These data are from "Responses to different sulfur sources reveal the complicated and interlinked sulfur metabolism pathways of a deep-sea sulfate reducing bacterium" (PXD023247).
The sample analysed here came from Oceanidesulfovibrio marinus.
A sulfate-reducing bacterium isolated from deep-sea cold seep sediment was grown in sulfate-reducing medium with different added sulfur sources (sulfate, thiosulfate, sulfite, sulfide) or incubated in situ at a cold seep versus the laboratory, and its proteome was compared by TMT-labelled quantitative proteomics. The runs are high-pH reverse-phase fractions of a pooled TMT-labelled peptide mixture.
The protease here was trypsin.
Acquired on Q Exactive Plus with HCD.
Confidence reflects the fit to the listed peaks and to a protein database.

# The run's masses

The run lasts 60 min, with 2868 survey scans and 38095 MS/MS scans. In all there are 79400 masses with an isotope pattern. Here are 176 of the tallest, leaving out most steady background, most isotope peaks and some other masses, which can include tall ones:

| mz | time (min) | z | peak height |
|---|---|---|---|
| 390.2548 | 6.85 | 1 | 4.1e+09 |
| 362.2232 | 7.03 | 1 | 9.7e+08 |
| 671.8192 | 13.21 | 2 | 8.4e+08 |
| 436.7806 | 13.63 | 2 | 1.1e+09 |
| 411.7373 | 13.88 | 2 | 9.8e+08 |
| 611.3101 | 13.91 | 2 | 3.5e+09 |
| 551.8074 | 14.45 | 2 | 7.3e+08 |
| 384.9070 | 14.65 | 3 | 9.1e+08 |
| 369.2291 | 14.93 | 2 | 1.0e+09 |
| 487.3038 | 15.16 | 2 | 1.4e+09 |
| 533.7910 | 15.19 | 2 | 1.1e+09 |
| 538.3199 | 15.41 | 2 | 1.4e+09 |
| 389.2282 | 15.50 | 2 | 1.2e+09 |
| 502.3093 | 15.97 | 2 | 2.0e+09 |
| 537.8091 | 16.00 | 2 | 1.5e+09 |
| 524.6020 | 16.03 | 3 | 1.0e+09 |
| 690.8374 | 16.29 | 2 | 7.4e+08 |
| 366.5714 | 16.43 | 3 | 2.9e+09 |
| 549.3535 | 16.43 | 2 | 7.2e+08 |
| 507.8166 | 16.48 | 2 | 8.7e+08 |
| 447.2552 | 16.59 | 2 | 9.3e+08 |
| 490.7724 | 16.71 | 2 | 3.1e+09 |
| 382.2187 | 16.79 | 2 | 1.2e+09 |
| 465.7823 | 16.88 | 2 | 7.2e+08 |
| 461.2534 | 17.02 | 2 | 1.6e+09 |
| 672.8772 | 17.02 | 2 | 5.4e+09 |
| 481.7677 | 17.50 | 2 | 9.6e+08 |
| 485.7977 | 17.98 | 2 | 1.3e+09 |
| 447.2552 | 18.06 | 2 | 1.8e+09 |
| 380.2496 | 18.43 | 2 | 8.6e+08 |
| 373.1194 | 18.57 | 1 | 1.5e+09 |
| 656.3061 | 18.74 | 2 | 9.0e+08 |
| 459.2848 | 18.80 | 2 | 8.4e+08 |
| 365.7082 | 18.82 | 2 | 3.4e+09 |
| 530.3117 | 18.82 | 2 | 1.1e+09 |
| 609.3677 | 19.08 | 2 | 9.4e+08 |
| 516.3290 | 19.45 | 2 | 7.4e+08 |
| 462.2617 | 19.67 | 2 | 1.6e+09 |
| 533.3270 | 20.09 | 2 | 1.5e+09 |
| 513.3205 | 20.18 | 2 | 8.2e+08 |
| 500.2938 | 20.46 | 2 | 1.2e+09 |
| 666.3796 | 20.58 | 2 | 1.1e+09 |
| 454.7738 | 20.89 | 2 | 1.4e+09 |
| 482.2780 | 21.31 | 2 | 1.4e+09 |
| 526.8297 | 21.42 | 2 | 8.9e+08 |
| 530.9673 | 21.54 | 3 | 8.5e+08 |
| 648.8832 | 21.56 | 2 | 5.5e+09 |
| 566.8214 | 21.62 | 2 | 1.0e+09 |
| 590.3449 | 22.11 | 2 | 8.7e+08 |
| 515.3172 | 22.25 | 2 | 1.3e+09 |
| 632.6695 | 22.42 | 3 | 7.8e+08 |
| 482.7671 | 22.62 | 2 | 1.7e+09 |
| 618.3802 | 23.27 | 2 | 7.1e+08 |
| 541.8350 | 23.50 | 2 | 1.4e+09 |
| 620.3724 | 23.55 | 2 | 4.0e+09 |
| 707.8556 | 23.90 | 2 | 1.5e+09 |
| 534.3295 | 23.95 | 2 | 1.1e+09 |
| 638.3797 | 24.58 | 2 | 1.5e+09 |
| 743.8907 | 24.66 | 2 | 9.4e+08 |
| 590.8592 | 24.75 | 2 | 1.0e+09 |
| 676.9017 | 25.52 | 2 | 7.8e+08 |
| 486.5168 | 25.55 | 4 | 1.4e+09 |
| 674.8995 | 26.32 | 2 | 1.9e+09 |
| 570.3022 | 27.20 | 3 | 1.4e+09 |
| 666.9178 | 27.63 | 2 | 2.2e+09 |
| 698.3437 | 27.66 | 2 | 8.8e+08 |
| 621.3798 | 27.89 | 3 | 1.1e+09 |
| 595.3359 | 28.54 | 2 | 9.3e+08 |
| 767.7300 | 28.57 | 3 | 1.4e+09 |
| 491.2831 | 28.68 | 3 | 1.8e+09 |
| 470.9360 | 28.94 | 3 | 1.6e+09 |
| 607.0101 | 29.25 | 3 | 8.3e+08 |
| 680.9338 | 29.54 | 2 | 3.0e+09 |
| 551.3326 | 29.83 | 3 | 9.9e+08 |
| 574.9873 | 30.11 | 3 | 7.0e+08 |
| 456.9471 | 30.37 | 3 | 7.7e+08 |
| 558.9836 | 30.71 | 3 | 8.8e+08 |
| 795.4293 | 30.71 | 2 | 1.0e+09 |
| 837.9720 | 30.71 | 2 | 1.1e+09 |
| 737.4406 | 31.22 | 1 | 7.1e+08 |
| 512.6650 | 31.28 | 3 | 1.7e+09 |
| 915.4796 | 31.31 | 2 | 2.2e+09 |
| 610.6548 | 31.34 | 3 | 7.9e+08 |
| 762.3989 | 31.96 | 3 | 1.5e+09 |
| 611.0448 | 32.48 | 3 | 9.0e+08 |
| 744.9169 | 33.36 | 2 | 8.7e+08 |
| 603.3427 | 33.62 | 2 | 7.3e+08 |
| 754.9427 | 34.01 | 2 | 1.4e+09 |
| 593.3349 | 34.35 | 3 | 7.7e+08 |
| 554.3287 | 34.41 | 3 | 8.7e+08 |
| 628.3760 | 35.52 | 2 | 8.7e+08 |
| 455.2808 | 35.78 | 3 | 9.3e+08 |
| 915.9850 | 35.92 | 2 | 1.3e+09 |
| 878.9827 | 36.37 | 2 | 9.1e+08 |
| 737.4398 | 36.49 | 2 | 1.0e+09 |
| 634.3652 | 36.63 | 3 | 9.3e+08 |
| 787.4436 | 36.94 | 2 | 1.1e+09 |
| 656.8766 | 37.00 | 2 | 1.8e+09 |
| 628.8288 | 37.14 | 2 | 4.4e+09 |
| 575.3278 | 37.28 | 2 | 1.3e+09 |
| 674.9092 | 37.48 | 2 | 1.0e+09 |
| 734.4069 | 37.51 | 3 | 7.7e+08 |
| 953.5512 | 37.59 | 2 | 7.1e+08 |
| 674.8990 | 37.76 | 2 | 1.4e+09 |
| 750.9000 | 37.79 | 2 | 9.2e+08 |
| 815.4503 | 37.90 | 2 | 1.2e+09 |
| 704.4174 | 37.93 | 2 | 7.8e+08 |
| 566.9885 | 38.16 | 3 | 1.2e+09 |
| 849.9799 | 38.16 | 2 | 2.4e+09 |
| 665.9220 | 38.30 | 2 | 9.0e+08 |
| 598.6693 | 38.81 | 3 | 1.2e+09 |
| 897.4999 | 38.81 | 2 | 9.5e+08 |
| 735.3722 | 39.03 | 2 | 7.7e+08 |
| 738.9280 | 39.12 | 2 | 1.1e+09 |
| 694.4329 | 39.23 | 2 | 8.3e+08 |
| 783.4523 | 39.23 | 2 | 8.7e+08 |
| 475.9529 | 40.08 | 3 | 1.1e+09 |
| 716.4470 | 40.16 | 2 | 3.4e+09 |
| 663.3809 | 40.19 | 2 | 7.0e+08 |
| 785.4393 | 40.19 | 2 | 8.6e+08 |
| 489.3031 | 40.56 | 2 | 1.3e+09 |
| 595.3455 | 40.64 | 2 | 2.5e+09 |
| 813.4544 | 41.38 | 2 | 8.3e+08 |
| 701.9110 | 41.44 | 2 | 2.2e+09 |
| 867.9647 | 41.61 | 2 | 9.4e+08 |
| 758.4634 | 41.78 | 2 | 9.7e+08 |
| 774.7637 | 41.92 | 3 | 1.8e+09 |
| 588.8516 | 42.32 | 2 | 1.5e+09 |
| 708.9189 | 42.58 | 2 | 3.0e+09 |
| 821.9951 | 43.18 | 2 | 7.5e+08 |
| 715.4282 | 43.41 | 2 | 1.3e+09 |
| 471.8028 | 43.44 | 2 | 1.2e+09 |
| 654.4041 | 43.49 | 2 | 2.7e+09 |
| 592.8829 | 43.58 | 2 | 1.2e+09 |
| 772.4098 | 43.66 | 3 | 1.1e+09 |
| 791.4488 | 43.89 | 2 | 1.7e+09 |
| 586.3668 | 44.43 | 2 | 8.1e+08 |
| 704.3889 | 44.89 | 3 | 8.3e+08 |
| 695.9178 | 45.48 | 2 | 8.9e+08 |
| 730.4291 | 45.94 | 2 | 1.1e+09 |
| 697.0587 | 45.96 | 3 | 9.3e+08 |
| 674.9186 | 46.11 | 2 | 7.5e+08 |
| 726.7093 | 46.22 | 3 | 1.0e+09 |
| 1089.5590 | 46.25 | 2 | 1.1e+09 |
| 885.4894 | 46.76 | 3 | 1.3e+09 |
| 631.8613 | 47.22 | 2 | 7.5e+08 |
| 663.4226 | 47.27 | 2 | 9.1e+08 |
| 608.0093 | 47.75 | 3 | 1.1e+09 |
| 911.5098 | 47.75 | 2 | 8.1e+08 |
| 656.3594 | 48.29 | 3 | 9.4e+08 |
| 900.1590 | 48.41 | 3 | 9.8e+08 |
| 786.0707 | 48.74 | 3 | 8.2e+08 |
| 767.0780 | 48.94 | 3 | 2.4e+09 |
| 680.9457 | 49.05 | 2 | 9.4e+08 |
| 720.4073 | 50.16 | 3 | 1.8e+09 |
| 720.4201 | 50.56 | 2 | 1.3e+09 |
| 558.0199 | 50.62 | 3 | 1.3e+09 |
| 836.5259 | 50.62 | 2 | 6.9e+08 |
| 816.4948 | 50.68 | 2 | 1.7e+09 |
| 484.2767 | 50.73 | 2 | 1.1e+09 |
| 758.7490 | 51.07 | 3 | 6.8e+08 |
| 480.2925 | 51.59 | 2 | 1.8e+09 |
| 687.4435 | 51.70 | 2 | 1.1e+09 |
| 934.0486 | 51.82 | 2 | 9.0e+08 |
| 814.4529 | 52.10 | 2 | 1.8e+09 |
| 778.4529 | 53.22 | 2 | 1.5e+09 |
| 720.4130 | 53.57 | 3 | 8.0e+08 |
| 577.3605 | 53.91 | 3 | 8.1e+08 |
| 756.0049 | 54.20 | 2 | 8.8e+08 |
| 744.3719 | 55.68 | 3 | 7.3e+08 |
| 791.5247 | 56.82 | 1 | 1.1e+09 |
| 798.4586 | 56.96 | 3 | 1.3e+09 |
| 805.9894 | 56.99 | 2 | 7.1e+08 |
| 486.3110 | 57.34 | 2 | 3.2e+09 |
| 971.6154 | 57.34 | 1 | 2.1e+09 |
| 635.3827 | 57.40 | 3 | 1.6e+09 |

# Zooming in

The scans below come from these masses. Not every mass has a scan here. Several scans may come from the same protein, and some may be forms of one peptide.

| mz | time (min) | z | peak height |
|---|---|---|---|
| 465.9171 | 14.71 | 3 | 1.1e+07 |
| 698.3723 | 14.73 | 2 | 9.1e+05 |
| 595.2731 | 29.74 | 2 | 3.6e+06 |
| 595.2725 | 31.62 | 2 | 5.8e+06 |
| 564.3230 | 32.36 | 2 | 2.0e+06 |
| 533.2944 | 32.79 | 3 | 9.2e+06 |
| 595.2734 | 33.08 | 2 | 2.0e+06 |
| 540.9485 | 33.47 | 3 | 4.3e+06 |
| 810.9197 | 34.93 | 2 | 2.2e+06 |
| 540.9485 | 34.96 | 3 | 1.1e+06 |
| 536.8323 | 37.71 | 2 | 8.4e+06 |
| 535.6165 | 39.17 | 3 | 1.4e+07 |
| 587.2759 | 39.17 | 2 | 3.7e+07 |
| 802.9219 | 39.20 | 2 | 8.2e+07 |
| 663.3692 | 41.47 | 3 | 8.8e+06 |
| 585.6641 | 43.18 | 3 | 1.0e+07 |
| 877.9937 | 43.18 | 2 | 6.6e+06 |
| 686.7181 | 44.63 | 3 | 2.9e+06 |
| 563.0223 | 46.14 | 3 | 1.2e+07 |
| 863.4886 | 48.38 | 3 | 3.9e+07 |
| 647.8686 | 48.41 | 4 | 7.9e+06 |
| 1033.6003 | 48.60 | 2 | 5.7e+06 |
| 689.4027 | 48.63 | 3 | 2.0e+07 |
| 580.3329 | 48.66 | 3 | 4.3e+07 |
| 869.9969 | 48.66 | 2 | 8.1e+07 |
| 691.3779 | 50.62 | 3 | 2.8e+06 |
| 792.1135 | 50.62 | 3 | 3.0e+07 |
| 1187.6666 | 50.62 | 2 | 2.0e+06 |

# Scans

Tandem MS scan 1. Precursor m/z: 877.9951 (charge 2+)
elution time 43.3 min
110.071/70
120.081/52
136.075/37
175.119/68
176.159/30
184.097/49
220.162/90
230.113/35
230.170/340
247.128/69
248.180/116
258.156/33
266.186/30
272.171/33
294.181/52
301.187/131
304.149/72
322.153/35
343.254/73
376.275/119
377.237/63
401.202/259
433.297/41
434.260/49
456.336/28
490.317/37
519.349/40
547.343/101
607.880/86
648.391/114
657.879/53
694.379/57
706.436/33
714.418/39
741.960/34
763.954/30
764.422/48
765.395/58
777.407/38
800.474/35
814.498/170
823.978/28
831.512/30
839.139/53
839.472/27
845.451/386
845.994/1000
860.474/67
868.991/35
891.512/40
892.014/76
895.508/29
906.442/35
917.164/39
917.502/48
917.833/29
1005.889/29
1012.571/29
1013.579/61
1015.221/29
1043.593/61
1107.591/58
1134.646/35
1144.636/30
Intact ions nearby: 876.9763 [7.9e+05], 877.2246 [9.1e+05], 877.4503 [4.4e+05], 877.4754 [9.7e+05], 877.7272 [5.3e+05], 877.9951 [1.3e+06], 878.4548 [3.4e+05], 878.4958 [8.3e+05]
Peptide candidates: {"[TMT6plex]-FGITPDLTTM[Oxidation]GK[TMT6plex]": "99%"}
From: Glutamate-1-semialdehyde 2,1-aminomutase (hemL, A0A6P1ZE28)
Fragment ions:
| m/z | ion |
|---|---|
| 120.081 | immonium F |
| 230.170 | whole tag |
| 376.275 | y1 |
| 377.237 | b1 |
| 433.297 | y2 |
| 434.260 | b2 |
| 519.349 | a3 |
| 547.343 | b3 |
| 648.391 | b4 |
| 764.422 | y5-H2O |
| 765.395 | y5-NH3 |
| 831.512 | y6-CH4SO |
| 845.994 | prec-CH4SO 2+ |
| 860.474 | b6 |
| 868.991 | prec-H2O 2+ |
| 895.508 | y6 |
| 1043.593 | y8-CH4SO |
| 1107.591 | y8 |
| 1144.636 | y9-CH4SO |

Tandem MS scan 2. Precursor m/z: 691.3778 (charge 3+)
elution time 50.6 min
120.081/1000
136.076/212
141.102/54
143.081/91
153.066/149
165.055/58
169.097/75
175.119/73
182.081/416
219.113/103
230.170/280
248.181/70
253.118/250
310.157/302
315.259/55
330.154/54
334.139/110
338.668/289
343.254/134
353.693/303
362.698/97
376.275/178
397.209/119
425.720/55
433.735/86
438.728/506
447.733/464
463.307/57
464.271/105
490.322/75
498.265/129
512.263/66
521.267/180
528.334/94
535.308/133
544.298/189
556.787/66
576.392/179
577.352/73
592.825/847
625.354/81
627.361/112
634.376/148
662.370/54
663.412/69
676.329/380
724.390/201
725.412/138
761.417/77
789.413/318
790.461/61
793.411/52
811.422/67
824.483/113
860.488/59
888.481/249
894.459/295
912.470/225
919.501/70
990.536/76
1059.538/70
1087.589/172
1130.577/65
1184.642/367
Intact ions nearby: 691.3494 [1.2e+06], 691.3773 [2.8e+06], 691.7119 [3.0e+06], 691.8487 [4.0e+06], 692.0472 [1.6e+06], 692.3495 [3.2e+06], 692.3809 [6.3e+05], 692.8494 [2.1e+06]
Peptide candidates: {"[TMT6plex]-AGNM[Oxidation]GLVPPAEGFLQGLR": "90%"}
From: Glutamate-1-semialdehyde 2,1-aminomutase (hemL, A0A6P1ZE28)
Fragment ions:
| m/z | ion |
|---|---|
| 120.081 | immonium F |
| 175.119 | y1 |
| 230.170 | whole tag |
| 334.139 | EGF internal |
| 544.298 | y10 2+ |
| 592.825 | y11 2+ |
| 676.329 | b5 |
| 725.412 | b6-CH4SO |
| 761.417 | a6 |
| 789.413 | b6 |
| 790.461 | y7 |
| 824.483 | b7-CH4SO |
| 860.488 | a7 |
| 888.481 | b7 |
| 919.501 | y8 |
| 990.536 | y9 |
| 1087.589 | y10 |
| 1184.642 | y11 |

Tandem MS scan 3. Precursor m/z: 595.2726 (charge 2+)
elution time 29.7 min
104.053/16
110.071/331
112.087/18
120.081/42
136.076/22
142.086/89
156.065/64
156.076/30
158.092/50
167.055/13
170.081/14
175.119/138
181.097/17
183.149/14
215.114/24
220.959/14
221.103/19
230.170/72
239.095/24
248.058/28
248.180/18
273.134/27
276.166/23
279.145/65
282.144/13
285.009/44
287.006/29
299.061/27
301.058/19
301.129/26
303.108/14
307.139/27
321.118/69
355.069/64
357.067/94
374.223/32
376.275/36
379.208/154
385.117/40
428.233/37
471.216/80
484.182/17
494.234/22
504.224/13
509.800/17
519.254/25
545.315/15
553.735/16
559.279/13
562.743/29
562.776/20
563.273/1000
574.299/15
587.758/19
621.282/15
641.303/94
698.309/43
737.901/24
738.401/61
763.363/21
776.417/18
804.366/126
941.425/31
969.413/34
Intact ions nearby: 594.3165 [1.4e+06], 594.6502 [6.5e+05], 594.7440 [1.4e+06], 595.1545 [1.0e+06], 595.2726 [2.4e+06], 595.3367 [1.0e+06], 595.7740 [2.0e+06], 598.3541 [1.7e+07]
Peptide candidates: {"[TMT6plex]-M[Oxidation]DMFGMGR": "85%"}
From: NADH dehydrogenase FAD-containing subunit (E8L03_01905, A0ABX6NAZ2)
Fragment ions:
| m/z | ion |
|---|---|
| 104.053 | immonium M |
| 112.087 | immonium R-NH3 |
| 120.081 | immonium F |
| 158.092 | y1-NH3 |
| 175.119 | y1 |
| 215.114 | y2-NH3 |
| 230.170 | whole tag |
| 428.233 | b2-CH4SO |
| 559.279 | b3-CH4SO |
| 563.273 | prec-CH4SO 2+ |
| 698.309 | y6 |
| 763.363 | b5-CH4SO |

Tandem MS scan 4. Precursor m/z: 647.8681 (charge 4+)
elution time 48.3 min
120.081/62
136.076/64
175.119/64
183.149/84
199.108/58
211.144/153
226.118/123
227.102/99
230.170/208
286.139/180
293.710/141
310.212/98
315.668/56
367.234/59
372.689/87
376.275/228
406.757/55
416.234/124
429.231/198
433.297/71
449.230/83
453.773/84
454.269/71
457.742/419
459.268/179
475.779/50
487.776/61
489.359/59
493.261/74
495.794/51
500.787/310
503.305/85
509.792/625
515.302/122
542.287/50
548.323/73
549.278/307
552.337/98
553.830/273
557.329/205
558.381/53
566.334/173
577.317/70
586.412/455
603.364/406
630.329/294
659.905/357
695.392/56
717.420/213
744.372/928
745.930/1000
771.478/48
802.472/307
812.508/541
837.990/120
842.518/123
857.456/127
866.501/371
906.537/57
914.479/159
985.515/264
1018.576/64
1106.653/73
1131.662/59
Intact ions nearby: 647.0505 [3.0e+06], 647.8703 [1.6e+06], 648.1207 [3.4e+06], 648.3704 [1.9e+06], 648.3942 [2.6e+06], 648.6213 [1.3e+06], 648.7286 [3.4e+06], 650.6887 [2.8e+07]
Peptide candidates: {"[TMT6plex]-ADVDNLGALGDIVTVK[TMT6plex]PGYGR": "99%"}
From: Large ribosomal subunit protein bL9 (rplI, A0ABX6NK14)
Fragment ions:
| m/z | ion |
|---|---|
| 136.076 | immonium Y |
| 175.119 | y1 |
| 230.170 | whole tag |
| 286.139 | LGD internal |
| 416.234 | b2 |
| 429.231 | DIVT internal |
| 453.773 | y6 2+ |
| 503.305 | y7 2+ |
| 515.302 | b3 |
| 549.278 | y5 |
| 553.830 | y8 2+ |
| 558.381 | TVK[TMT6plex] internal |
| 603.364 | y9 2+ |
| 630.329 | b4 |
| 659.905 | y10 2+ |
| 717.420 | y11 2+ |
| 744.372 | b5 |
| 745.930 | y12 2+ |
| 802.472 | y13 2+ |
| 837.990 | y14 2+ |
| 857.456 | b6 |
| 866.501 | y15 2+ |
| 906.537 | y6 |
| 914.479 | b7 |
| 985.515 | b8 |
| 1106.653 | y8 |

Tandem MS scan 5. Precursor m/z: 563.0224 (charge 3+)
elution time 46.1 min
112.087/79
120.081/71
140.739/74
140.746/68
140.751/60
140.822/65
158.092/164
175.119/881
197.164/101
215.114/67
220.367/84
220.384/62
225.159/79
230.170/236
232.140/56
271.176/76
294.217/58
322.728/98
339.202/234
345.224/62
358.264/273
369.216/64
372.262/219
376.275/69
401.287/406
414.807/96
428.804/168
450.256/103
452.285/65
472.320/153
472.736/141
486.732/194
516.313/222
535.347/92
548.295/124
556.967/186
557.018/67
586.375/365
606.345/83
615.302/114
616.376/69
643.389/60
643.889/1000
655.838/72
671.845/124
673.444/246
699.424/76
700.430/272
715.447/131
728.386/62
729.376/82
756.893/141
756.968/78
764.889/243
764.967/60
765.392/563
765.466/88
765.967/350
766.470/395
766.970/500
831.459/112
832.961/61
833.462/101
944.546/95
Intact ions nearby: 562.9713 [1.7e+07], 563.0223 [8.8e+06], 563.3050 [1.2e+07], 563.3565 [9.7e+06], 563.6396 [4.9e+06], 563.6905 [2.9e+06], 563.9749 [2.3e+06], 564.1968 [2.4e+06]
Peptide candidates: {"[TMT6plex]-K[TMT6plex]GVLSLDDLIR": "99%"}
From: NADH dehydrogenase FAD-containing subunit (E8L03_01905, A0ABX6NAZ2)
Fragment ions:
| m/z | ion |
|---|---|
| 112.087 | immonium R-NH3 |
| 158.092 | y1-NH3 |
| 175.119 | y1 |
| 230.170 | whole tag |
| 271.176 | y2-NH3 |
| 294.217 | b1 2+ |
| 322.728 | b2 2+ |
| 372.262 | b3 2+ |
| 401.287 | y3 |
| 428.804 | b4 2+ |
| 472.320 | b5 2+ |
| 516.313 | y4 |
| 557.018 | prec-H2O 3+ |
| 586.375 | b7 2+ |
| 643.889 | b8 2+ |
| 700.430 | b9 2+ |
| 756.968 | b10 2+ |
| 831.459 | y7 |
| 944.546 | y8 |

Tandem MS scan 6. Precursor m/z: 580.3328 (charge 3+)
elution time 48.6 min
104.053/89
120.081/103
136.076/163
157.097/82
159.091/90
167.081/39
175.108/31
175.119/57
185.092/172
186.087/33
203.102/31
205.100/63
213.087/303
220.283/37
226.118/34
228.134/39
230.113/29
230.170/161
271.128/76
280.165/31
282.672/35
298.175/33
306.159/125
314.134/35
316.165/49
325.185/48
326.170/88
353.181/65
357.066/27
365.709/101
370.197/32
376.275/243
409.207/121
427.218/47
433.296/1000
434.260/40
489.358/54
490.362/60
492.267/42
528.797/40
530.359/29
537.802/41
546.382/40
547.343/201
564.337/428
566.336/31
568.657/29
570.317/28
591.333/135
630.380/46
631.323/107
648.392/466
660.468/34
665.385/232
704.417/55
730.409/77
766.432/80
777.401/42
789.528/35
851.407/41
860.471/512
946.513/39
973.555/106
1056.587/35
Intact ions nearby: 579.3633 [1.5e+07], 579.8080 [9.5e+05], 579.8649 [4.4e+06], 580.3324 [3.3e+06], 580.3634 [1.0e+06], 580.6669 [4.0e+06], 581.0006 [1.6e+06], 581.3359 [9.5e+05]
Relative to scan 1, this peptide measures about 16.00 Da lighter. The peaks in common include that scan's b2, b3, b4, b6, y1 and y2.
Peptide candidates: {"[TMT6plex]-FGITPDLTTMGK[TMT6plex]": "99%"}
From: Glutamate-1-semialdehyde 2,1-aminomutase (hemL, A0A6P1ZE28)
Fragment ions:
| m/z | ion |
|---|---|
| 104.053 | immonium M |
| 120.081 | immonium F |
| 175.108 | TT-CO internal |
| 185.092 | PD-CO internal |
| 203.102 | TT internal |
| 213.087 | PD internal |
| 230.170 | whole tag |
| 282.672 | y3 2+ |
| 314.134 | TPD internal |
| 326.170 | PDL internal |
| 376.275 | y1 |
| 427.218 | ITPD internal |
| 433.296 | y2 |
| 434.260 | b2 |
| 547.343 | b3 |
| 564.337 | y3 |
| 630.380 | b4-H2O |
| 648.392 | b4 |
| 665.385 | y4 |
| 766.432 | y5 |
| 860.471 | b6 |
| 973.555 | b7 |
| 1056.587 | b8-H2O |

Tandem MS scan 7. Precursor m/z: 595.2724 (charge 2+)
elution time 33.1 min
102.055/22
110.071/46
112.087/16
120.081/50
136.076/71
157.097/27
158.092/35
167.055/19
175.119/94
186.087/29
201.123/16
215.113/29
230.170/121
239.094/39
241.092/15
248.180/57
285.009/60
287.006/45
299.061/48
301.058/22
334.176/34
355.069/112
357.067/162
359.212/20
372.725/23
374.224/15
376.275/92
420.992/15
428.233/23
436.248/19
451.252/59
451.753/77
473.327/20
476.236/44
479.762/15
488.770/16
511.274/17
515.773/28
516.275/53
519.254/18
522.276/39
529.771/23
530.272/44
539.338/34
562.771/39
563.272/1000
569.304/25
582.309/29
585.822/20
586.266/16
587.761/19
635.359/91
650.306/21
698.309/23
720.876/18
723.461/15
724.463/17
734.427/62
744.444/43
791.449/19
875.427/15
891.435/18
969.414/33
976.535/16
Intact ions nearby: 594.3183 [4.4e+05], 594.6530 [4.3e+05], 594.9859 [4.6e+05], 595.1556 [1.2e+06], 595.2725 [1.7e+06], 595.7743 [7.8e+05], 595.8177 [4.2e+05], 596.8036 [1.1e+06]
Peptide candidates: {"[TMT6plex]-MDM[Oxidation]FGMGR": "50%", "[TMT6plex]-M[Oxidation]DMFGMGR": "20%", "[TMT6plex]-MDMFGM[Oxidation]GR": "20%"}
From: NADH dehydrogenase FAD-containing subunit (E8L03_01905, A0ABX6NAZ2)
Fragment ions, assuming the first:
| m/z | ion |
|---|---|
| 112.087 | immonium R-NH3 |
| 120.081 | immonium F |
| 158.092 | y1-NH3 |
| 175.119 | y1 |
| 215.113 | y2-NH3 |
| 230.170 | whole tag |
| 476.236 | b2 |
| 563.272 | prec-CH4SO 2+ |
| 586.266 | prec-H2O 2+ |
| 650.306 | y6-CH4SO |

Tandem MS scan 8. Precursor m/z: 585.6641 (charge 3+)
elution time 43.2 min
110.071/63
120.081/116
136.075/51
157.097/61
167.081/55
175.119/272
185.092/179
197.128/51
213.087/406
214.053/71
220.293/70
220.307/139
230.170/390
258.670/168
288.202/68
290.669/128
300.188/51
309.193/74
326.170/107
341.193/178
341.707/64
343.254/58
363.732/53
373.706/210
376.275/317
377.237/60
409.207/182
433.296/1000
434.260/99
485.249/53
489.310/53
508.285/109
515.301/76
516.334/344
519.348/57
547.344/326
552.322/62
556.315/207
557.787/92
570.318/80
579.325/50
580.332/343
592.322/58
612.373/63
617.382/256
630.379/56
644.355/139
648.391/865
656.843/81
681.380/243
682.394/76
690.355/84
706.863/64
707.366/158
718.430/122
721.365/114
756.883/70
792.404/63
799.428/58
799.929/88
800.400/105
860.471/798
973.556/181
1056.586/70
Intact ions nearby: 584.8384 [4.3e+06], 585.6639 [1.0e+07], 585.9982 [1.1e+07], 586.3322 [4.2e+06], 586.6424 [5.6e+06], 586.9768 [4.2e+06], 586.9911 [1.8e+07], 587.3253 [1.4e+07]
The same neutral mass as scan 1, in a different charge state and at about the same time. Shared peaks include that scan's b1, b2, b3, b4, b6, y1 and y2.
Peptide candidates: {"[TMT6plex]-FGITPDLTTM[Oxidation]GK[TMT6plex]": "99%"}
From: Glutamate-1-semialdehyde 2,1-aminomutase (hemL, A0A6P1ZE28)
Fragment ions:
| m/z | ion |
|---|---|
| 120.081 | immonium F |
| 185.092 | PD-CO internal |
| 213.087 | PD internal |
| 230.170 | whole tag |
| 258.670 | y3-CH4SO 2+ |
| 290.669 | y3 2+ |
| 309.193 | y4-CH4SO 2+ |
| 326.170 | PDL internal |
| 341.193 | y4 2+ |
| 376.275 | y1 |
| 377.237 | b1 |
| 433.296 | y2 |
| 434.260 | b2 |
| 516.334 | y3-CH4SO |
| 519.348 | a3 |
| 547.344 | b3 |
| 580.332 | y3 |
| 617.382 | y4-CH4SO |
| 630.379 | b4-H2O |
| 648.391 | b4 |
| 681.380 | y4 |
| 718.430 | y5-CH4SO |
| 860.471 | b6 |
| 973.556 | b7 |
| 1056.586 | b8-H2O |

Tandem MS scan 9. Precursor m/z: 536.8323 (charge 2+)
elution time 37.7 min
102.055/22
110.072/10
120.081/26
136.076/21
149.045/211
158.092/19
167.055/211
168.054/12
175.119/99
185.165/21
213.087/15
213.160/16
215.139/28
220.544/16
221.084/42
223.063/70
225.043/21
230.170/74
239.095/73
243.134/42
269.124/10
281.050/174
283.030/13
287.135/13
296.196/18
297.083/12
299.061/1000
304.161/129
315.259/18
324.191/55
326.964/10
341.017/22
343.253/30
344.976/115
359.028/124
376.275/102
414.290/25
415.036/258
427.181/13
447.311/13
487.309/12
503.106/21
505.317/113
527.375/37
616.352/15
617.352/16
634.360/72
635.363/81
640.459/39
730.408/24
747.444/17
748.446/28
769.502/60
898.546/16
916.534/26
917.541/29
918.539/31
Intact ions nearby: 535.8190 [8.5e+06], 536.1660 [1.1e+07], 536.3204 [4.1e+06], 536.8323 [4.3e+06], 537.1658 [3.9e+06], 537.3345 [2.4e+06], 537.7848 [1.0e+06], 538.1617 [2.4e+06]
Peptide candidates: {"[TMT6plex]-IALLEER": "70%", "[TMT6plex]-IAILEER": "20%"}
From: NADH dehydrogenase FAD-containing subunit (E8L03_01905, A0ABX6NAZ2)
Fragment ions, assuming the first:
| m/z | ion |
|---|---|
| 102.055 | immonium E |
| 158.092 | y1-NH3 |
| 175.119 | y1 |
| 230.170 | whole tag |
| 287.135 | y2-NH3 |
| 304.161 | y2 |
| 315.259 | a1 |
| 343.253 | b1 |
| 414.290 | b2 |
| 527.375 | b3 |
| 640.459 | b4 |
| 730.408 | y6 |
| 769.502 | b5 |
| 898.546 | b6 |

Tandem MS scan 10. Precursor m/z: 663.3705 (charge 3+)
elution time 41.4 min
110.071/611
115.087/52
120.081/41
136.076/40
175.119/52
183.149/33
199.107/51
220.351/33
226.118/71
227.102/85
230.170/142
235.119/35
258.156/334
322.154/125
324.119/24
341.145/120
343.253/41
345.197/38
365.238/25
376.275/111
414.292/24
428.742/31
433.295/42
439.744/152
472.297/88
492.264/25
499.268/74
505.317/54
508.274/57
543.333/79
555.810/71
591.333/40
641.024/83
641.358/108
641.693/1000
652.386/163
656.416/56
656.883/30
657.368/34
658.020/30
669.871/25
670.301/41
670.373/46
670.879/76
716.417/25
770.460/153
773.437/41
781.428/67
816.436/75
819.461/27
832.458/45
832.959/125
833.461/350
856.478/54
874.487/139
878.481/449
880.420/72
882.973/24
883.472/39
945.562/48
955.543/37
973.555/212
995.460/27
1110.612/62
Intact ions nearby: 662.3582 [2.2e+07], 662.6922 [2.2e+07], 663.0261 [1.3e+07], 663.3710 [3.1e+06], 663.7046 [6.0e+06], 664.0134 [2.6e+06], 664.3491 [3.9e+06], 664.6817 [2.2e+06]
Peptide candidates: {"[TMT6plex]-IEPFGTVHPEFEK[TMT6plex]": "99%"}
From: Amidohydrolase (DQK91_00445, A0A6P1ZPI1)
Fragment ions:
| m/z | ion |
|---|---|
| 110.071 | immonium H |
| 120.081 | immonium F |
| 230.170 | whole tag |
| 343.253 | b1 |
| 376.275 | y1 |
| 439.744 | y5 2+ |
| 472.297 | b2 |
| 499.268 | y6-H2O 2+ |
| 505.317 | y2 |
| 508.274 | y6 2+ |
| 555.810 | b8 2+ |
| 652.386 | y3 |
| 657.368 | prec-H2O 3+ |
| 716.417 | b4 |
| 773.437 | b5 |
| 781.428 | y4 |
| 856.478 | b6-H2O |
| 874.487 | b6 |
| 878.481 | y5 |
| 945.562 | a7 |
| 955.543 | b7-H2O |
| 973.555 | b7 |
| 1110.612 | b8 |
Likely co-fragmented peptide: [TMT6plex]-AIELNPQDPLAYM[Oxidation]NR, 3+, precursor 664.01. Ions: y1 175.119, b2 414.292, b3 543.333, b4 656.416, y5 670.301, b5 770.460, y8 995.460

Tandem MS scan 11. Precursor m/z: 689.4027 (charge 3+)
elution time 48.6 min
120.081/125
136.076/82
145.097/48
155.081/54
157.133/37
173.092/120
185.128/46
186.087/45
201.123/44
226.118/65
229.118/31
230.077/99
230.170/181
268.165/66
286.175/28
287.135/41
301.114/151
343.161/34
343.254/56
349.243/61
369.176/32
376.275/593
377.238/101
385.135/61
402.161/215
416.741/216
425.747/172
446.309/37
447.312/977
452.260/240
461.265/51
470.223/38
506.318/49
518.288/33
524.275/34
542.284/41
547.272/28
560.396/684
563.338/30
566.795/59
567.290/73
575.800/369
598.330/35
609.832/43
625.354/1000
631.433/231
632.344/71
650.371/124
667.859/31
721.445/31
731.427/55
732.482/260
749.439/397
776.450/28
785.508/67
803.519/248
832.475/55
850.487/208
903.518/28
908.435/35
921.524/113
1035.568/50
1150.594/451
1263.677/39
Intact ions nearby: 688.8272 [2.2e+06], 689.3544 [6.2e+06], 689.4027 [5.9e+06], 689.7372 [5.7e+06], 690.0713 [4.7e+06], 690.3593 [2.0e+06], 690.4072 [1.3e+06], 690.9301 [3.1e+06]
Peptide candidates: {"[TMT6plex]-LYGSVTANDIATAIAK[TMT6plex]": "99%"}
From: Large ribosomal subunit protein bL9 (rplI, A0ABX6NK14)
Fragment ions:
| m/z | ion |
|---|---|
| 136.076 | immonium Y |
| 145.097 | TA-CO internal |
| 155.081 | TA-H2O internal |
| 157.133 | IA-CO internal |
| 173.092 | TA internal |
| 185.128 | IA internal |
| 186.087 | AN internal |
| 201.123 | VT internal |
| 229.118 | DI internal |
| 230.077 | ND internal |
| 230.170 | whole tag |
| 268.165 | IAT-H2O internal |
| 286.175 | IAT internal |
| 287.135 | TAN internal |
| 301.114 | AND internal |
| 343.161 | NDI internal |
| 343.254 | b1 |
| 376.275 | y1 |
| 402.161 | TAND internal |
| 447.312 | y2 |
| 506.318 | b2 |
| 560.396 | y3 |
| 563.338 | b3 |
| 631.433 | y4 |
| 650.371 | b4 |
| 721.445 | a5 |
| 731.427 | b5-H2O |
| 732.482 | y5 |
| 749.439 | b5 |
| 785.508 | y6-H2O |
| 803.519 | y6 |
| 832.475 | b6-H2O |
| 850.487 | b6 |
| 903.518 | b7-H2O |
| 921.524 | b7 |
| 1035.568 | b8 |
| 1150.594 | b9 |
| 1263.677 | b10 |

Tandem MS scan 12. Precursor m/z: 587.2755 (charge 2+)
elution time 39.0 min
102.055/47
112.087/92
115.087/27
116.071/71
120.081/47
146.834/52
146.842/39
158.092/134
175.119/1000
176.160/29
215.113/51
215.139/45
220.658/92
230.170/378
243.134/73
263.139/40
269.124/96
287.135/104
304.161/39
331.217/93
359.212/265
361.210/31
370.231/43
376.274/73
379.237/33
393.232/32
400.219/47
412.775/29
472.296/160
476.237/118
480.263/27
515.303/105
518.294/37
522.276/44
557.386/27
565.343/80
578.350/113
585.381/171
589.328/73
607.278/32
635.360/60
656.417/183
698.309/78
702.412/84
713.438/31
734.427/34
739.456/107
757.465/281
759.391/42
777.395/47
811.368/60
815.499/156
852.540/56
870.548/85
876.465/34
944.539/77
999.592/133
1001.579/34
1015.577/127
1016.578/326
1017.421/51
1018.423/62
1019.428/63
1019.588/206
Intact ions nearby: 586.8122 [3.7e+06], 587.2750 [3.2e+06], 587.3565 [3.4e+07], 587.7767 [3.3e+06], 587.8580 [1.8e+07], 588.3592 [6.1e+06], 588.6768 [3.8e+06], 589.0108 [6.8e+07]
Peptide candidates: {"[TMT6plex]-MDMFGMGR": "98%"}
From: NADH dehydrogenase FAD-containing subunit (E8L03_01905, A0ABX6NAZ2)
Fragment ions:
| m/z | ion |
|---|---|
| 112.087 | immonium R-NH3 |
| 120.081 | immonium F |
| 158.092 | y1-NH3 |
| 175.119 | y1 |
| 215.113 | y2-NH3 |
| 230.170 | whole tag |
| 361.210 | b1 |
| 476.237 | b2 |
| 607.278 | b3 |
| 698.309 | y6 |
| 811.368 | b5 |
Likely co-fragmented peptide: [TMT6plex]-ELLATLER, 2+, precursor 587.36. Ions: y2 304.161, b2 472.296, y4 518.294, b3 585.381, y5 589.328, b4 656.417, y6 702.412, b5 757.465, y7 815.499, b6 870.548, b7 999.592

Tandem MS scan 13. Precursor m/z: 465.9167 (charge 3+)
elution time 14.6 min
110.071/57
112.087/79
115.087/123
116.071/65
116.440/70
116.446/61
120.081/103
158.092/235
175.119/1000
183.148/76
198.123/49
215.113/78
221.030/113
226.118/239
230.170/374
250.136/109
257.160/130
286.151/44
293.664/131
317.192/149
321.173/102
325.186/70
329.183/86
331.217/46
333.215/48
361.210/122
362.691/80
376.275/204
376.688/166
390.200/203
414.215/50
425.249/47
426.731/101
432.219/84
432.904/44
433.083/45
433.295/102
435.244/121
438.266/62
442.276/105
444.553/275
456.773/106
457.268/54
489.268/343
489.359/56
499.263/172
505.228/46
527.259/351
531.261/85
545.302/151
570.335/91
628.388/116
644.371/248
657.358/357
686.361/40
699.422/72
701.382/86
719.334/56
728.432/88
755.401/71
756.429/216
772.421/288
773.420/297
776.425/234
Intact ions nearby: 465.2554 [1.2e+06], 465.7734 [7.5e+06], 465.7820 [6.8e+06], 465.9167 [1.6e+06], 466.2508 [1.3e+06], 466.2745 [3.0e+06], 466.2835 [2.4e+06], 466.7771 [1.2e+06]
Peptide candidates: {"[TMT6plex]-C[Carbamidomethyl]HPQVLDAAR": "99%"}
From: Glutamate-1-semialdehyde 2,1-aminomutase (hemL, A0A6P1ZE28)
Fragment ions:
| m/z | ion |
|---|---|
| 110.071 | immonium H |
| 112.087 | immonium R-NH3 |
| 158.092 | y1-NH3 |
| 175.119 | y1 |
| 230.170 | whole tag |
| 317.192 | y3 |
| 325.186 | PQV internal |
| 376.688 | b4 2+ |
| 390.200 | b1 |
| 426.731 | y8-NH3 2+ |
| 432.219 | y4 |
| 435.244 | y8 2+ |
| 499.263 | a2 |
| 527.259 | b2 |
| 545.302 | y5 |
| 644.371 | y6 |
| 755.401 | y7-NH3 |
| 772.421 | y7 |

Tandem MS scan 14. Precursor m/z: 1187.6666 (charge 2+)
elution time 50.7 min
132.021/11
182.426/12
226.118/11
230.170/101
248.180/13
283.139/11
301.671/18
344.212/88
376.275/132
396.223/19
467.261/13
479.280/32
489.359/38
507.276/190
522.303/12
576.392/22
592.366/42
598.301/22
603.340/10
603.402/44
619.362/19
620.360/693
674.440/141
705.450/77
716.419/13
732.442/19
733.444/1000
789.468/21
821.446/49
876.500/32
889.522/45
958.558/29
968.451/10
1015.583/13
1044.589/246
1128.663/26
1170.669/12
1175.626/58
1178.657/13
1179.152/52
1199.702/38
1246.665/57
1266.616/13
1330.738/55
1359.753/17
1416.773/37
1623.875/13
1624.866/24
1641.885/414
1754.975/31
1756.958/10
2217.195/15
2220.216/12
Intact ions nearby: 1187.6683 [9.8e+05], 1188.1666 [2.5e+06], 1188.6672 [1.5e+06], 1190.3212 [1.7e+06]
Peptide candidates: {"[TMT6plex]-NYLIPQGLAMPASDANLK[TMT6plex]": "99%"}
From: Large ribosomal subunit protein bL9 (rplI, A0ABX6NK14)
Fragment ions:
| m/z | ion |
|---|---|
| 226.118 | PQ internal |
| 230.170 | whole tag |
| 283.139 | PQG internal |
| 344.212 | b1 |
| 376.275 | y1 |
| 396.223 | IPQG internal |
| 467.261 | PQGLA internal |
| 479.280 | a2 |
| 489.359 | y2 |
| 507.276 | b2 |
| 592.366 | a3 |
| 598.301 | PQGLAM internal |
| 603.340 | b3-NH3 |
| 603.402 | y3 |
| 620.360 | b3 |
| 674.440 | y4 |
| 705.450 | a4 |
| 716.419 | b4-NH3 |
| 733.444 | b4 |
| 789.468 | y5 |
| 821.446 | y14 2+ |
| 876.500 | y6 |
| 958.558 | b6 |
| 1015.583 | b7 |
| 1044.589 | y8 |
| 1128.663 | b8 |
| 1175.626 | y9 |
| 1178.657 | prec-H2O 2+ |
| 1179.152 | prec-NH3 2+ |
| 1199.702 | b9 |
| 1246.665 | y10 |
| 1330.738 | b10 |
| 1359.753 | y11 |
| 1416.773 | y12 |
| 1623.875 | y14-H2O |
| 1624.866 | y14-NH3 |
| 1641.885 | y14 |
| 1754.975 | y15 |

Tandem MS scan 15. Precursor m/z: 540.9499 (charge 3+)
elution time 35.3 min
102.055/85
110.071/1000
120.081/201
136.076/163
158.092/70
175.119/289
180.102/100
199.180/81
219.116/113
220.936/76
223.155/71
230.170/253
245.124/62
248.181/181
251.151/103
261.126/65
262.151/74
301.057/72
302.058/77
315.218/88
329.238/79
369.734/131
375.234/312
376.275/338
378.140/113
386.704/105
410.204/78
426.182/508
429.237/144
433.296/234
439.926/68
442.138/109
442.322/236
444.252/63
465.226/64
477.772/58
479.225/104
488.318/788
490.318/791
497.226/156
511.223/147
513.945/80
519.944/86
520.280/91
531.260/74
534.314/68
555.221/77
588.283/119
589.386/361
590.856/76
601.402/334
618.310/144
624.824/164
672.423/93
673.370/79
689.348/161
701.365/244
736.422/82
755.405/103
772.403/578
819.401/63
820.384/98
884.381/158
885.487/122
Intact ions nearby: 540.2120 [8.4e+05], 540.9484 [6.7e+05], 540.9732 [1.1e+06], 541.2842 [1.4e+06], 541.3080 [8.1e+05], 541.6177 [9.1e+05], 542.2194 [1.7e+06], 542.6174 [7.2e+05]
Peptide candidates: {"[TMT6plex]-VC[Carbamidomethyl]EALPSVDM[Oxidation]VR": "90%"}
From: Glutamate-1-semialdehyde 2,1-aminomutase (hemL, A0A6P1ZE28)
Fragment ions:
| m/z | ion |
|---|---|
| 102.055 | immonium E |
| 158.092 | y1-NH3 |
| 175.119 | y1 |
| 230.170 | whole tag |
| 329.238 | b1 |
| 410.204 | y7 2+ |
| 618.310 | b3 |
| 689.348 | b4 |
| 755.405 | y7-CH4SO |
| 819.401 | y7 |
Likely co-fragmented peptide: [TMT6plex]-EGDGIAIM[Oxidation]VGGK[TMT6plex], 3+, precursor 540.97. Ions: y1 376.275, y2 433.296, y3 490.318, b3 531.260, b4 588.283, y4 589.386, b5 701.365, y5 736.422, b6 772.403, b7 885.487

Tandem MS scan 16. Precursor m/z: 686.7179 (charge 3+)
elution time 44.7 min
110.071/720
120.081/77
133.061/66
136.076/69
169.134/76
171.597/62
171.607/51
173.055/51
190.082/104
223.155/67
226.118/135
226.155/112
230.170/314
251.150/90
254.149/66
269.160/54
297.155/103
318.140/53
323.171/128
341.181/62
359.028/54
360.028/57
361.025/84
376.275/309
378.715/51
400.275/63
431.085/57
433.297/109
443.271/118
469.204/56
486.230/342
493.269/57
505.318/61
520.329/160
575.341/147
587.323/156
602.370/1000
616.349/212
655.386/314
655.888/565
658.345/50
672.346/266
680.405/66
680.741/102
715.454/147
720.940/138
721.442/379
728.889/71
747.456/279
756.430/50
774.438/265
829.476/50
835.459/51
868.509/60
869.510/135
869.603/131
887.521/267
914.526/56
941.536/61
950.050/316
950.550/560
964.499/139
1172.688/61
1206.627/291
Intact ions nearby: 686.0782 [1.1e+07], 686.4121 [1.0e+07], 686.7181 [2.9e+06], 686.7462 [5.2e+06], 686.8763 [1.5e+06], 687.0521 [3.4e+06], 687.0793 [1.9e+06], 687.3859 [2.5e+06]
Peptide candidates: {"[TMT6plex]-MLTPYELEHLPEK[TMT6plex]": "99%"}
From: Holo-[acyl-carrier-protein] synthase (acpS, A0A6P1ZJC0)
Fragment ions:
| m/z | ion |
|---|---|
| 110.071 | immonium H |
| 136.076 | immonium Y |
| 230.170 | whole tag |
| 376.275 | y1 |
| 505.318 | y2 |
| 575.341 | b3 |
| 602.370 | y3 |
| 672.346 | b9 2+ |
| 715.454 | y4 |
| 728.889 | b10 2+ |
| 835.459 | b5 |
| 964.499 | b6 |
| 1206.627 | b8 |

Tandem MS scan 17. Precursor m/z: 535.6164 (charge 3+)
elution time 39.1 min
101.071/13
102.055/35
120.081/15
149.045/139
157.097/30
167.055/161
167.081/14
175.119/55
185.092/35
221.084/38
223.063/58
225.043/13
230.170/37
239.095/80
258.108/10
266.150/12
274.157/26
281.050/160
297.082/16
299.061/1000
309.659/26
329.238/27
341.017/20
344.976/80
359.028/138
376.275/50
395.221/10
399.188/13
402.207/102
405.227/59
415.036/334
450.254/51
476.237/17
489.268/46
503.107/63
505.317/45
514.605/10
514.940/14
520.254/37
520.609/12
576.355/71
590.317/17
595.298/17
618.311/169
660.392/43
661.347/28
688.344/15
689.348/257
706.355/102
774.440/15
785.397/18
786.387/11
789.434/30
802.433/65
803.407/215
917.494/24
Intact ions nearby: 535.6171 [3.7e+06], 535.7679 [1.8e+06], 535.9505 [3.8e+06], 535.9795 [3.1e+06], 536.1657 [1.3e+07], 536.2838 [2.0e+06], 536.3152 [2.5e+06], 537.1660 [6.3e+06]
Relative to scan 15, the neutral mass is about 16.00 Da lighter. Shared peaks include that scan's b1, b3, b4 and y1. Moved by the same mass, divided by the ion's charge: scan 15's y7 to 803.407, y7 2+ to 402.207.
Peptide candidates: {"[TMT6plex]-VC[Carbamidomethyl]EALPSVDMVR": "99%"}
From: Glutamate-1-semialdehyde 2,1-aminomutase (hemL, A0A6P1ZE28)
Fragment ions:
| m/z | ion |
|---|---|
| 102.055 | immonium E |
| 175.119 | y1 |
| 230.170 | whole tag |
| 329.238 | b1 |
| 399.188 | PSVD internal |
| 402.207 | y7 2+ |
| 405.227 | y3 |
| 489.268 | b2 |
| 520.254 | y4 |
| 590.317 | a3 |
| 618.311 | b3 |
| 688.344 | y6-H2O |
| 689.348 | b4 |
| 706.355 | y6 |
| 774.440 | a5 |
| 785.397 | y7-H2O |
| 786.387 | y7-NH3 |
| 802.433 | b5 |
| 803.407 | y7 |

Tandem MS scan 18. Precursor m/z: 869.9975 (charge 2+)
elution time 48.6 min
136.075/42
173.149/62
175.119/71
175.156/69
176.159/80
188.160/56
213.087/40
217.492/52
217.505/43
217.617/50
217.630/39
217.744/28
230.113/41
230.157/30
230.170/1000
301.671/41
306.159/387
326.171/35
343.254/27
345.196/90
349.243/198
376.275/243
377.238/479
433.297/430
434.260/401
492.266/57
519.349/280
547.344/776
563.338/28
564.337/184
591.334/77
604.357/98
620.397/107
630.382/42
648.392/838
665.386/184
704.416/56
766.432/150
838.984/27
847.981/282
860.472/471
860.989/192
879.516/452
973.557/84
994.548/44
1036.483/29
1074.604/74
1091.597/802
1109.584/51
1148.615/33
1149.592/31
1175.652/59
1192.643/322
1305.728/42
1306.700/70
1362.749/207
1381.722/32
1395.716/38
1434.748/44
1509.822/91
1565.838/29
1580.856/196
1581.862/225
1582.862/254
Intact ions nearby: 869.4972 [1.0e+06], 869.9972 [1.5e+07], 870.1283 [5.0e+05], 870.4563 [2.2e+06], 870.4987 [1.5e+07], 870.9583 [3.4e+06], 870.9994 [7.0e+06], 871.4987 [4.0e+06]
Same neutral mass as scan 6, in a different charge state and at about the same time. The peaks in common include scan 6's b4, b6, b7, y1, y2, y3, y4 and y5.
Peptide candidates: {"[TMT6plex]-FGITPDLTTMGK[TMT6plex]": "99%"}
From: Glutamate-1-semialdehyde 2,1-aminomutase (hemL, A0A6P1ZE28)
Fragment ions:
| m/z | ion |
|---|---|
| 213.087 | PD internal |
| 230.170 | whole tag |
| 326.171 | PDL internal |
| 349.243 | a1 |
| 376.275 | y1 |
| 377.238 | b1 |
| 433.297 | y2 |
| 434.260 | b2 |
| 519.349 | a3 |
| 547.344 | b3 |
| 564.337 | y3 |
| 620.397 | a4 |
| 630.382 | b4-H2O |
| 648.392 | b4 |
| 665.386 | y4 |
| 766.432 | y5 |
| 860.472 | b6 |
| 860.989 | prec-H2O 2+ |
| 879.516 | y6 |
| 973.557 | b7 |
| 994.548 | y7 |
| 1074.604 | b8 |
| 1091.597 | y8 |
| 1175.652 | b9 |
| 1192.643 | y9 |
| 1305.728 | y10 |
| 1306.700 | b10 |
| 1362.749 | y11 |

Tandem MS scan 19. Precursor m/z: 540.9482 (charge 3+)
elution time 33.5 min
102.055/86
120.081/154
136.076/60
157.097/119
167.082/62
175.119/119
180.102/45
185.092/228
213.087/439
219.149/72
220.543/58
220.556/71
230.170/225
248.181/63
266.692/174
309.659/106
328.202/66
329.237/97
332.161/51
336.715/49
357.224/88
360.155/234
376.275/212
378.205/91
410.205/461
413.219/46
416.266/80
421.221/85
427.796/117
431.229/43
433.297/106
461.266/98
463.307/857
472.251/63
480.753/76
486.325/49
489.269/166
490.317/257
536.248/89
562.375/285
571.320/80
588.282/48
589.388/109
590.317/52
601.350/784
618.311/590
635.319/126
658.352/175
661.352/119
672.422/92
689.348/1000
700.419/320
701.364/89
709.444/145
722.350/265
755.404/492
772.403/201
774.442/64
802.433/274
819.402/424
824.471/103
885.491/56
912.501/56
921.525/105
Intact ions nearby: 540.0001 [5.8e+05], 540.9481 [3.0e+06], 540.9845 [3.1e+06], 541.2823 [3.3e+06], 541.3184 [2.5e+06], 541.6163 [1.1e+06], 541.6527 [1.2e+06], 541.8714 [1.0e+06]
Same precursor as scan 15, but 2 min earlier. Shared peaks include scan 15's b1, b3, b4, y1, y7 and y7 2+.
Peptide candidates: {"[TMT6plex]-VC[Carbamidomethyl]EALPSVDM[Oxidation]VR": "99%"}
From: Glutamate-1-semialdehyde 2,1-aminomutase (hemL, A0A6P1ZE28)
Fragment ions:
| m/z | ion |
|---|---|
| 102.055 | immonium E |
| 175.119 | y1 |
| 230.170 | whole tag |
| 329.237 | b1 |
| 357.224 | y3-CH4SO |
| 378.205 | y7-CH4SO 2+ |
| 410.205 | y7 2+ |
| 421.221 | y3 |
| 472.251 | y4-CH4SO |
| 489.269 | b2 |
| 536.248 | y4 |
| 571.320 | y5-CH4SO |
| 590.317 | a3 |
| 618.311 | b3 |
| 635.319 | y5 |
| 658.352 | y6-CH4SO |
| 661.352 | a4 |
| 689.348 | b4 |
| 722.350 | y6 |
| 755.404 | y7-CH4SO |
| 774.442 | a5 |
| 802.433 | b5 |
| 819.402 | y7 |
Likely co-fragmented peptide: [TMT6plex]-EGDGIAIM[Oxidation]VGGK[TMT6plex], 3+, precursor 540.97. Ions: y1 376.275, y2 433.297, y3 490.317, b4 588.282, y4 589.388, b5 701.364, b6 772.403, b7 885.491

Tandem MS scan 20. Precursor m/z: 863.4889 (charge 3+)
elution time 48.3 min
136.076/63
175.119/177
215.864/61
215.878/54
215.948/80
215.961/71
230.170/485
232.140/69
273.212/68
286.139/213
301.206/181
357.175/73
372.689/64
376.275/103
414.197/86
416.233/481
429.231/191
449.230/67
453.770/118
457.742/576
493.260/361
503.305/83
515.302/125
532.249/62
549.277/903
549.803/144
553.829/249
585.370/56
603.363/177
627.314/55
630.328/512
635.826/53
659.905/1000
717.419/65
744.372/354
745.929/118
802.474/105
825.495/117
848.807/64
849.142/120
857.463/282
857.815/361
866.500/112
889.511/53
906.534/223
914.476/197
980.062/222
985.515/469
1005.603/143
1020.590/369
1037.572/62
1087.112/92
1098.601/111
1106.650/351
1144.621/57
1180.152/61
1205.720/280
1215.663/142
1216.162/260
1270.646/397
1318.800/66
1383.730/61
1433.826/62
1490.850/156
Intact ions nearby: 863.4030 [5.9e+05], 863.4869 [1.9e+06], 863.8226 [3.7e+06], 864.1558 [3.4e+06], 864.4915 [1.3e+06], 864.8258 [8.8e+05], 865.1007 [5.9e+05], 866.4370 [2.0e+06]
The same neutral mass as scan 4, in a different charge state and at about the same time. Shared peaks include that scan's y8, y8 2+, y9 2+, y10 2+, y11 2+, y12 2+, y13 2+ and y15 2+.
Peptide candidates: {"[TMT6plex]-ADVDNLGALGDIVTVK[TMT6plex]PGYGR": "99%"}
From: Large ribosomal subunit protein bL9 (rplI, A0ABX6NK14)
Fragment ions:
| m/z | ion |
|---|---|
| 136.076 | immonium Y |
| 175.119 | y1 |
| 230.170 | whole tag |
| 232.140 | y2 |
| 273.212 | a1 |
| 286.139 | LGD internal |
| 301.206 | b1 |
| 357.175 | ALGD internal |
| 416.233 | b2 |
| 429.231 | DIVT internal |
| 453.770 | y6 2+ |
| 503.305 | y7 2+ |
| 515.302 | b3 |
| 532.249 | y5-NH3 |
| 549.277 | y5 |
| 553.829 | y8 2+ |
| 603.363 | y9 2+ |
| 630.328 | b4 |
| 659.905 | y10 2+ |
| 717.419 | y11 2+ |
| 744.372 | b5 |
| 745.929 | y12 2+ |
| 802.474 | y13 2+ |
| 857.463 | b6 |
| 857.815 | prec-NH3 3+ |
| 866.500 | y15 2+ |
| 889.511 | y6-NH3 |
| 906.534 | y6 |
| 914.476 | b7 |
| 980.062 | y17 2+ |
| 985.515 | b8 |
| 1005.603 | y7 |
| 1020.590 | b16 2+ |
| 1037.572 | y18 2+ |
| 1087.112 | y19 2+ |
| 1098.601 | b9 |
| 1106.650 | y8 |
| 1144.621 | y20 2+ |
| 1205.720 | y9 |
| 1270.646 | b11 |
| 1318.800 | y10 |
| 1383.730 | b12 |
| 1433.826 | y11 |
| 1490.850 | y12 |

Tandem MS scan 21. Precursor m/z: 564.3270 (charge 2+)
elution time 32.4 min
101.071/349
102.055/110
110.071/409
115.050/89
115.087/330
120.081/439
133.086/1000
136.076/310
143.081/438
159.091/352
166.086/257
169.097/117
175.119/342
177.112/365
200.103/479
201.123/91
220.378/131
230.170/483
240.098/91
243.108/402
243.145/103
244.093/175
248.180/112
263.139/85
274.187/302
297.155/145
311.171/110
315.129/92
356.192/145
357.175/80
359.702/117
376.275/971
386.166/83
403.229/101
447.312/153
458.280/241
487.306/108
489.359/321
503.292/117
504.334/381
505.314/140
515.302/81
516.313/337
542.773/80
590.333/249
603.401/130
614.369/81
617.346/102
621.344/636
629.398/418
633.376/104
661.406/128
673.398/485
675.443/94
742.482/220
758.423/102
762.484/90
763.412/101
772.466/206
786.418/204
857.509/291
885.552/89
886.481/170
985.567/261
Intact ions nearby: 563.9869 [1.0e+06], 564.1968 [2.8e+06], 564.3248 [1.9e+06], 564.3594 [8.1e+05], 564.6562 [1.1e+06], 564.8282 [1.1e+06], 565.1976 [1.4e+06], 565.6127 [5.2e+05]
Peptide candidates: {"AAGADIIIEVR": "99%"}
From: Large ribosomal subunit protein bL9 (rplI, A0ABX6NK14)
Fragment ions:
| m/z | ion |
|---|---|
| 102.055 | immonium E |
| 115.087 | a2 |
| 143.081 | b2 |
| 175.119 | y1 |
| 200.103 | b3 |
| 244.093 | GAD internal |
| 274.187 | y2 |
| 315.129 | AGAD internal |
| 357.175 | GADI internal |
| 386.166 | b5 |
| 403.229 | y3 |
| 516.313 | y4 |
| 629.398 | y5 |
| 742.482 | y6 |
| 857.509 | y7 |
| 985.567 | y9 |

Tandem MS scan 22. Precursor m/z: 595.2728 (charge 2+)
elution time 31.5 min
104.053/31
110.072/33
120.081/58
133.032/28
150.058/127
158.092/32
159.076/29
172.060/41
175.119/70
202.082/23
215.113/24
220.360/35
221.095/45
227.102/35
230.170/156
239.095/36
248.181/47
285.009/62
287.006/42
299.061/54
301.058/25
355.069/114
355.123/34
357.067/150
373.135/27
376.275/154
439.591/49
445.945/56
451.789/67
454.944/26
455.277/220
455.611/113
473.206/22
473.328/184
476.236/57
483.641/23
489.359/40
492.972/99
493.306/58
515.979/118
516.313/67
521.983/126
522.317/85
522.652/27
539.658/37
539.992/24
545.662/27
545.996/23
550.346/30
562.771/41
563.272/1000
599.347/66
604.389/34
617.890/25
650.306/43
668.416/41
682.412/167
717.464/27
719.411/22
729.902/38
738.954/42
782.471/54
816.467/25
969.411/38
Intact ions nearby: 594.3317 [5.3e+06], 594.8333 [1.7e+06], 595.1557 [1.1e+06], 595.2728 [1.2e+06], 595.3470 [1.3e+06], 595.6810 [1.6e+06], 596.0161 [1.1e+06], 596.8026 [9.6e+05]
Peptide candidates: {"[TMT6plex]-MDM[Oxidation]FGMGR": "60%", "[TMT6plex]-MDMFGM[Oxidation]GR": "25%"}
From: NADH dehydrogenase FAD-containing subunit (E8L03_01905, A0ABX6NAZ2)
Fragment ions, assuming the first:
| m/z | ion |
|---|---|
| 104.053 | immonium M |
| 120.081 | immonium F |
| 158.092 | y1-NH3 |
| 175.119 | y1 |
| 215.113 | y2-NH3 |
| 230.170 | whole tag |
| 476.236 | b2 |
| 563.272 | prec-CH4SO 2+ |
| 650.306 | y6-CH4SO |

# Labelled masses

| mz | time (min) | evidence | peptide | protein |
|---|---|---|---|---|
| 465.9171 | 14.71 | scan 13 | [TMT6plex]-C[Carbamidomethyl]HPQVLDAAR | hemL |
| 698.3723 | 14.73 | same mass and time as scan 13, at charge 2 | [TMT6plex]-C[Carbamidomethyl]HPQVLDAAR | hemL |
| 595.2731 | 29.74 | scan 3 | [TMT6plex]-M[Oxidation]DMFGMGR | NADH dehydrogenase FAD-containing subunit (A0ABX6NAZ2) |
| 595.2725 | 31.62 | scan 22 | [TMT6plex]-MDM[Oxidation]FGMGR (site uncertain) | NADH dehydrogenase FAD-containing subunit (A0ABX6NAZ2) |
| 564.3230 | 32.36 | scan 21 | AAGADIIIEVR | rplI |
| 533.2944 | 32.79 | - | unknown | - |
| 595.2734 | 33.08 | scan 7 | [TMT6plex]-MDM[Oxidation]FGMGR (site uncertain) | NADH dehydrogenase FAD-containing subunit (A0ABX6NAZ2) |
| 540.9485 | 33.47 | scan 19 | [TMT6plex]-VC[Carbamidomethyl]EALPSVDM[Oxidation]VR | hemL |
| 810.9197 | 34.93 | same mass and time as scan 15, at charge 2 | [TMT6plex]-VC[Carbamidomethyl]EALPSVDM[Oxidation]VR | hemL |
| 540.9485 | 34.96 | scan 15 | [TMT6plex]-VC[Carbamidomethyl]EALPSVDM[Oxidation]VR | hemL |
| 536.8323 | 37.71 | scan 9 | [TMT6plex]-IALLEER (I or L uncertain) | NADH dehydrogenase FAD-containing subunit (A0ABX6NAZ2) |
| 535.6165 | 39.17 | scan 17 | [TMT6plex]-VC[Carbamidomethyl]EALPSVDMVR | hemL |
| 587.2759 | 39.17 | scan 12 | [TMT6plex]-MDMFGMGR | NADH dehydrogenase FAD-containing subunit (A0ABX6NAZ2) |
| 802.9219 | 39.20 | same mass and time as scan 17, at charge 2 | [TMT6plex]-VC[Carbamidomethyl]EALPSVDMVR | hemL |
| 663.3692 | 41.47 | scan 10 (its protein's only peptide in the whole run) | [TMT6plex]-IEPFGTVHPEFEK[TMT6plex] | Amidohydrolase (A0A6P1ZPI1) (rests on one peptide) |
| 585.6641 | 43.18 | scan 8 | [TMT6plex]-FGITPDLTTM[Oxidation]GK[TMT6plex] | hemL |
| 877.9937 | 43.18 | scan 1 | [TMT6plex]-FGITPDLTTM[Oxidation]GK[TMT6plex] | hemL |
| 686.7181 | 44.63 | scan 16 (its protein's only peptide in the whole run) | [TMT6plex]-MLTPYELEHLPEK[TMT6plex] | acpS (rests on one peptide) |
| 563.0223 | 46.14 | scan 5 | [TMT6plex]-K[TMT6plex]GVLSLDDLIR | NADH dehydrogenase FAD-containing subunit (A0ABX6NAZ2) |
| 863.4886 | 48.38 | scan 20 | [TMT6plex]-ADVDNLGALGDIVTVK[TMT6plex]PGYGR | rplI |
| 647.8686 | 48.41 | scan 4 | [TMT6plex]-ADVDNLGALGDIVTVK[TMT6plex]PGYGR | rplI |
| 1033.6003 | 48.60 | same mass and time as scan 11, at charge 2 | [TMT6plex]-LYGSVTANDIATAIAK[TMT6plex] | rplI |
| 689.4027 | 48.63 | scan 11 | [TMT6plex]-LYGSVTANDIATAIAK[TMT6plex] | rplI |
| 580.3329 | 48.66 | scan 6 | [TMT6plex]-FGITPDLTTMGK[TMT6plex] | hemL |
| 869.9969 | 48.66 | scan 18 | [TMT6plex]-FGITPDLTTMGK[TMT6plex] | hemL |
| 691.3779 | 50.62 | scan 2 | [TMT6plex]-AGNM[Oxidation]GLVPPAEGFLQGLR | hemL |
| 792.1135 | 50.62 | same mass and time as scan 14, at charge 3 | [TMT6plex]-NYLIPQGLAMPASDANLK[TMT6plex] | rplI |
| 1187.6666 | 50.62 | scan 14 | [TMT6plex]-NYLIPQGLAMPASDANLK[TMT6plex] | rplI |

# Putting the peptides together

- Scans 1, 2, 6, 8, 13, 15, 17, 18 and 19: 4 peptides of Glutamate-1-semialdehyde 2,1-aminomutase (hemL, A0A6P1ZE28). These scans cover residues 67-76, 99-110, 207-224 and 254-265 of its 422 residues.
- Scans 3, 5, 7, 9, 12 and 22: 3 peptides of NADH dehydrogenase FAD-containing subunit (E8L03_01905, A0ABX6NAZ2). These scans cover residues 13-19, 106-113 and 123-133 of its 186 residues.
- Scans 4, 11, 14, 20 and 21: 4 peptides of Large ribosomal subunit protein bL9 (rplI, A0ABX6NK14). These scans cover residues 7-45, 72-82 and 89-104 of its 216 residues.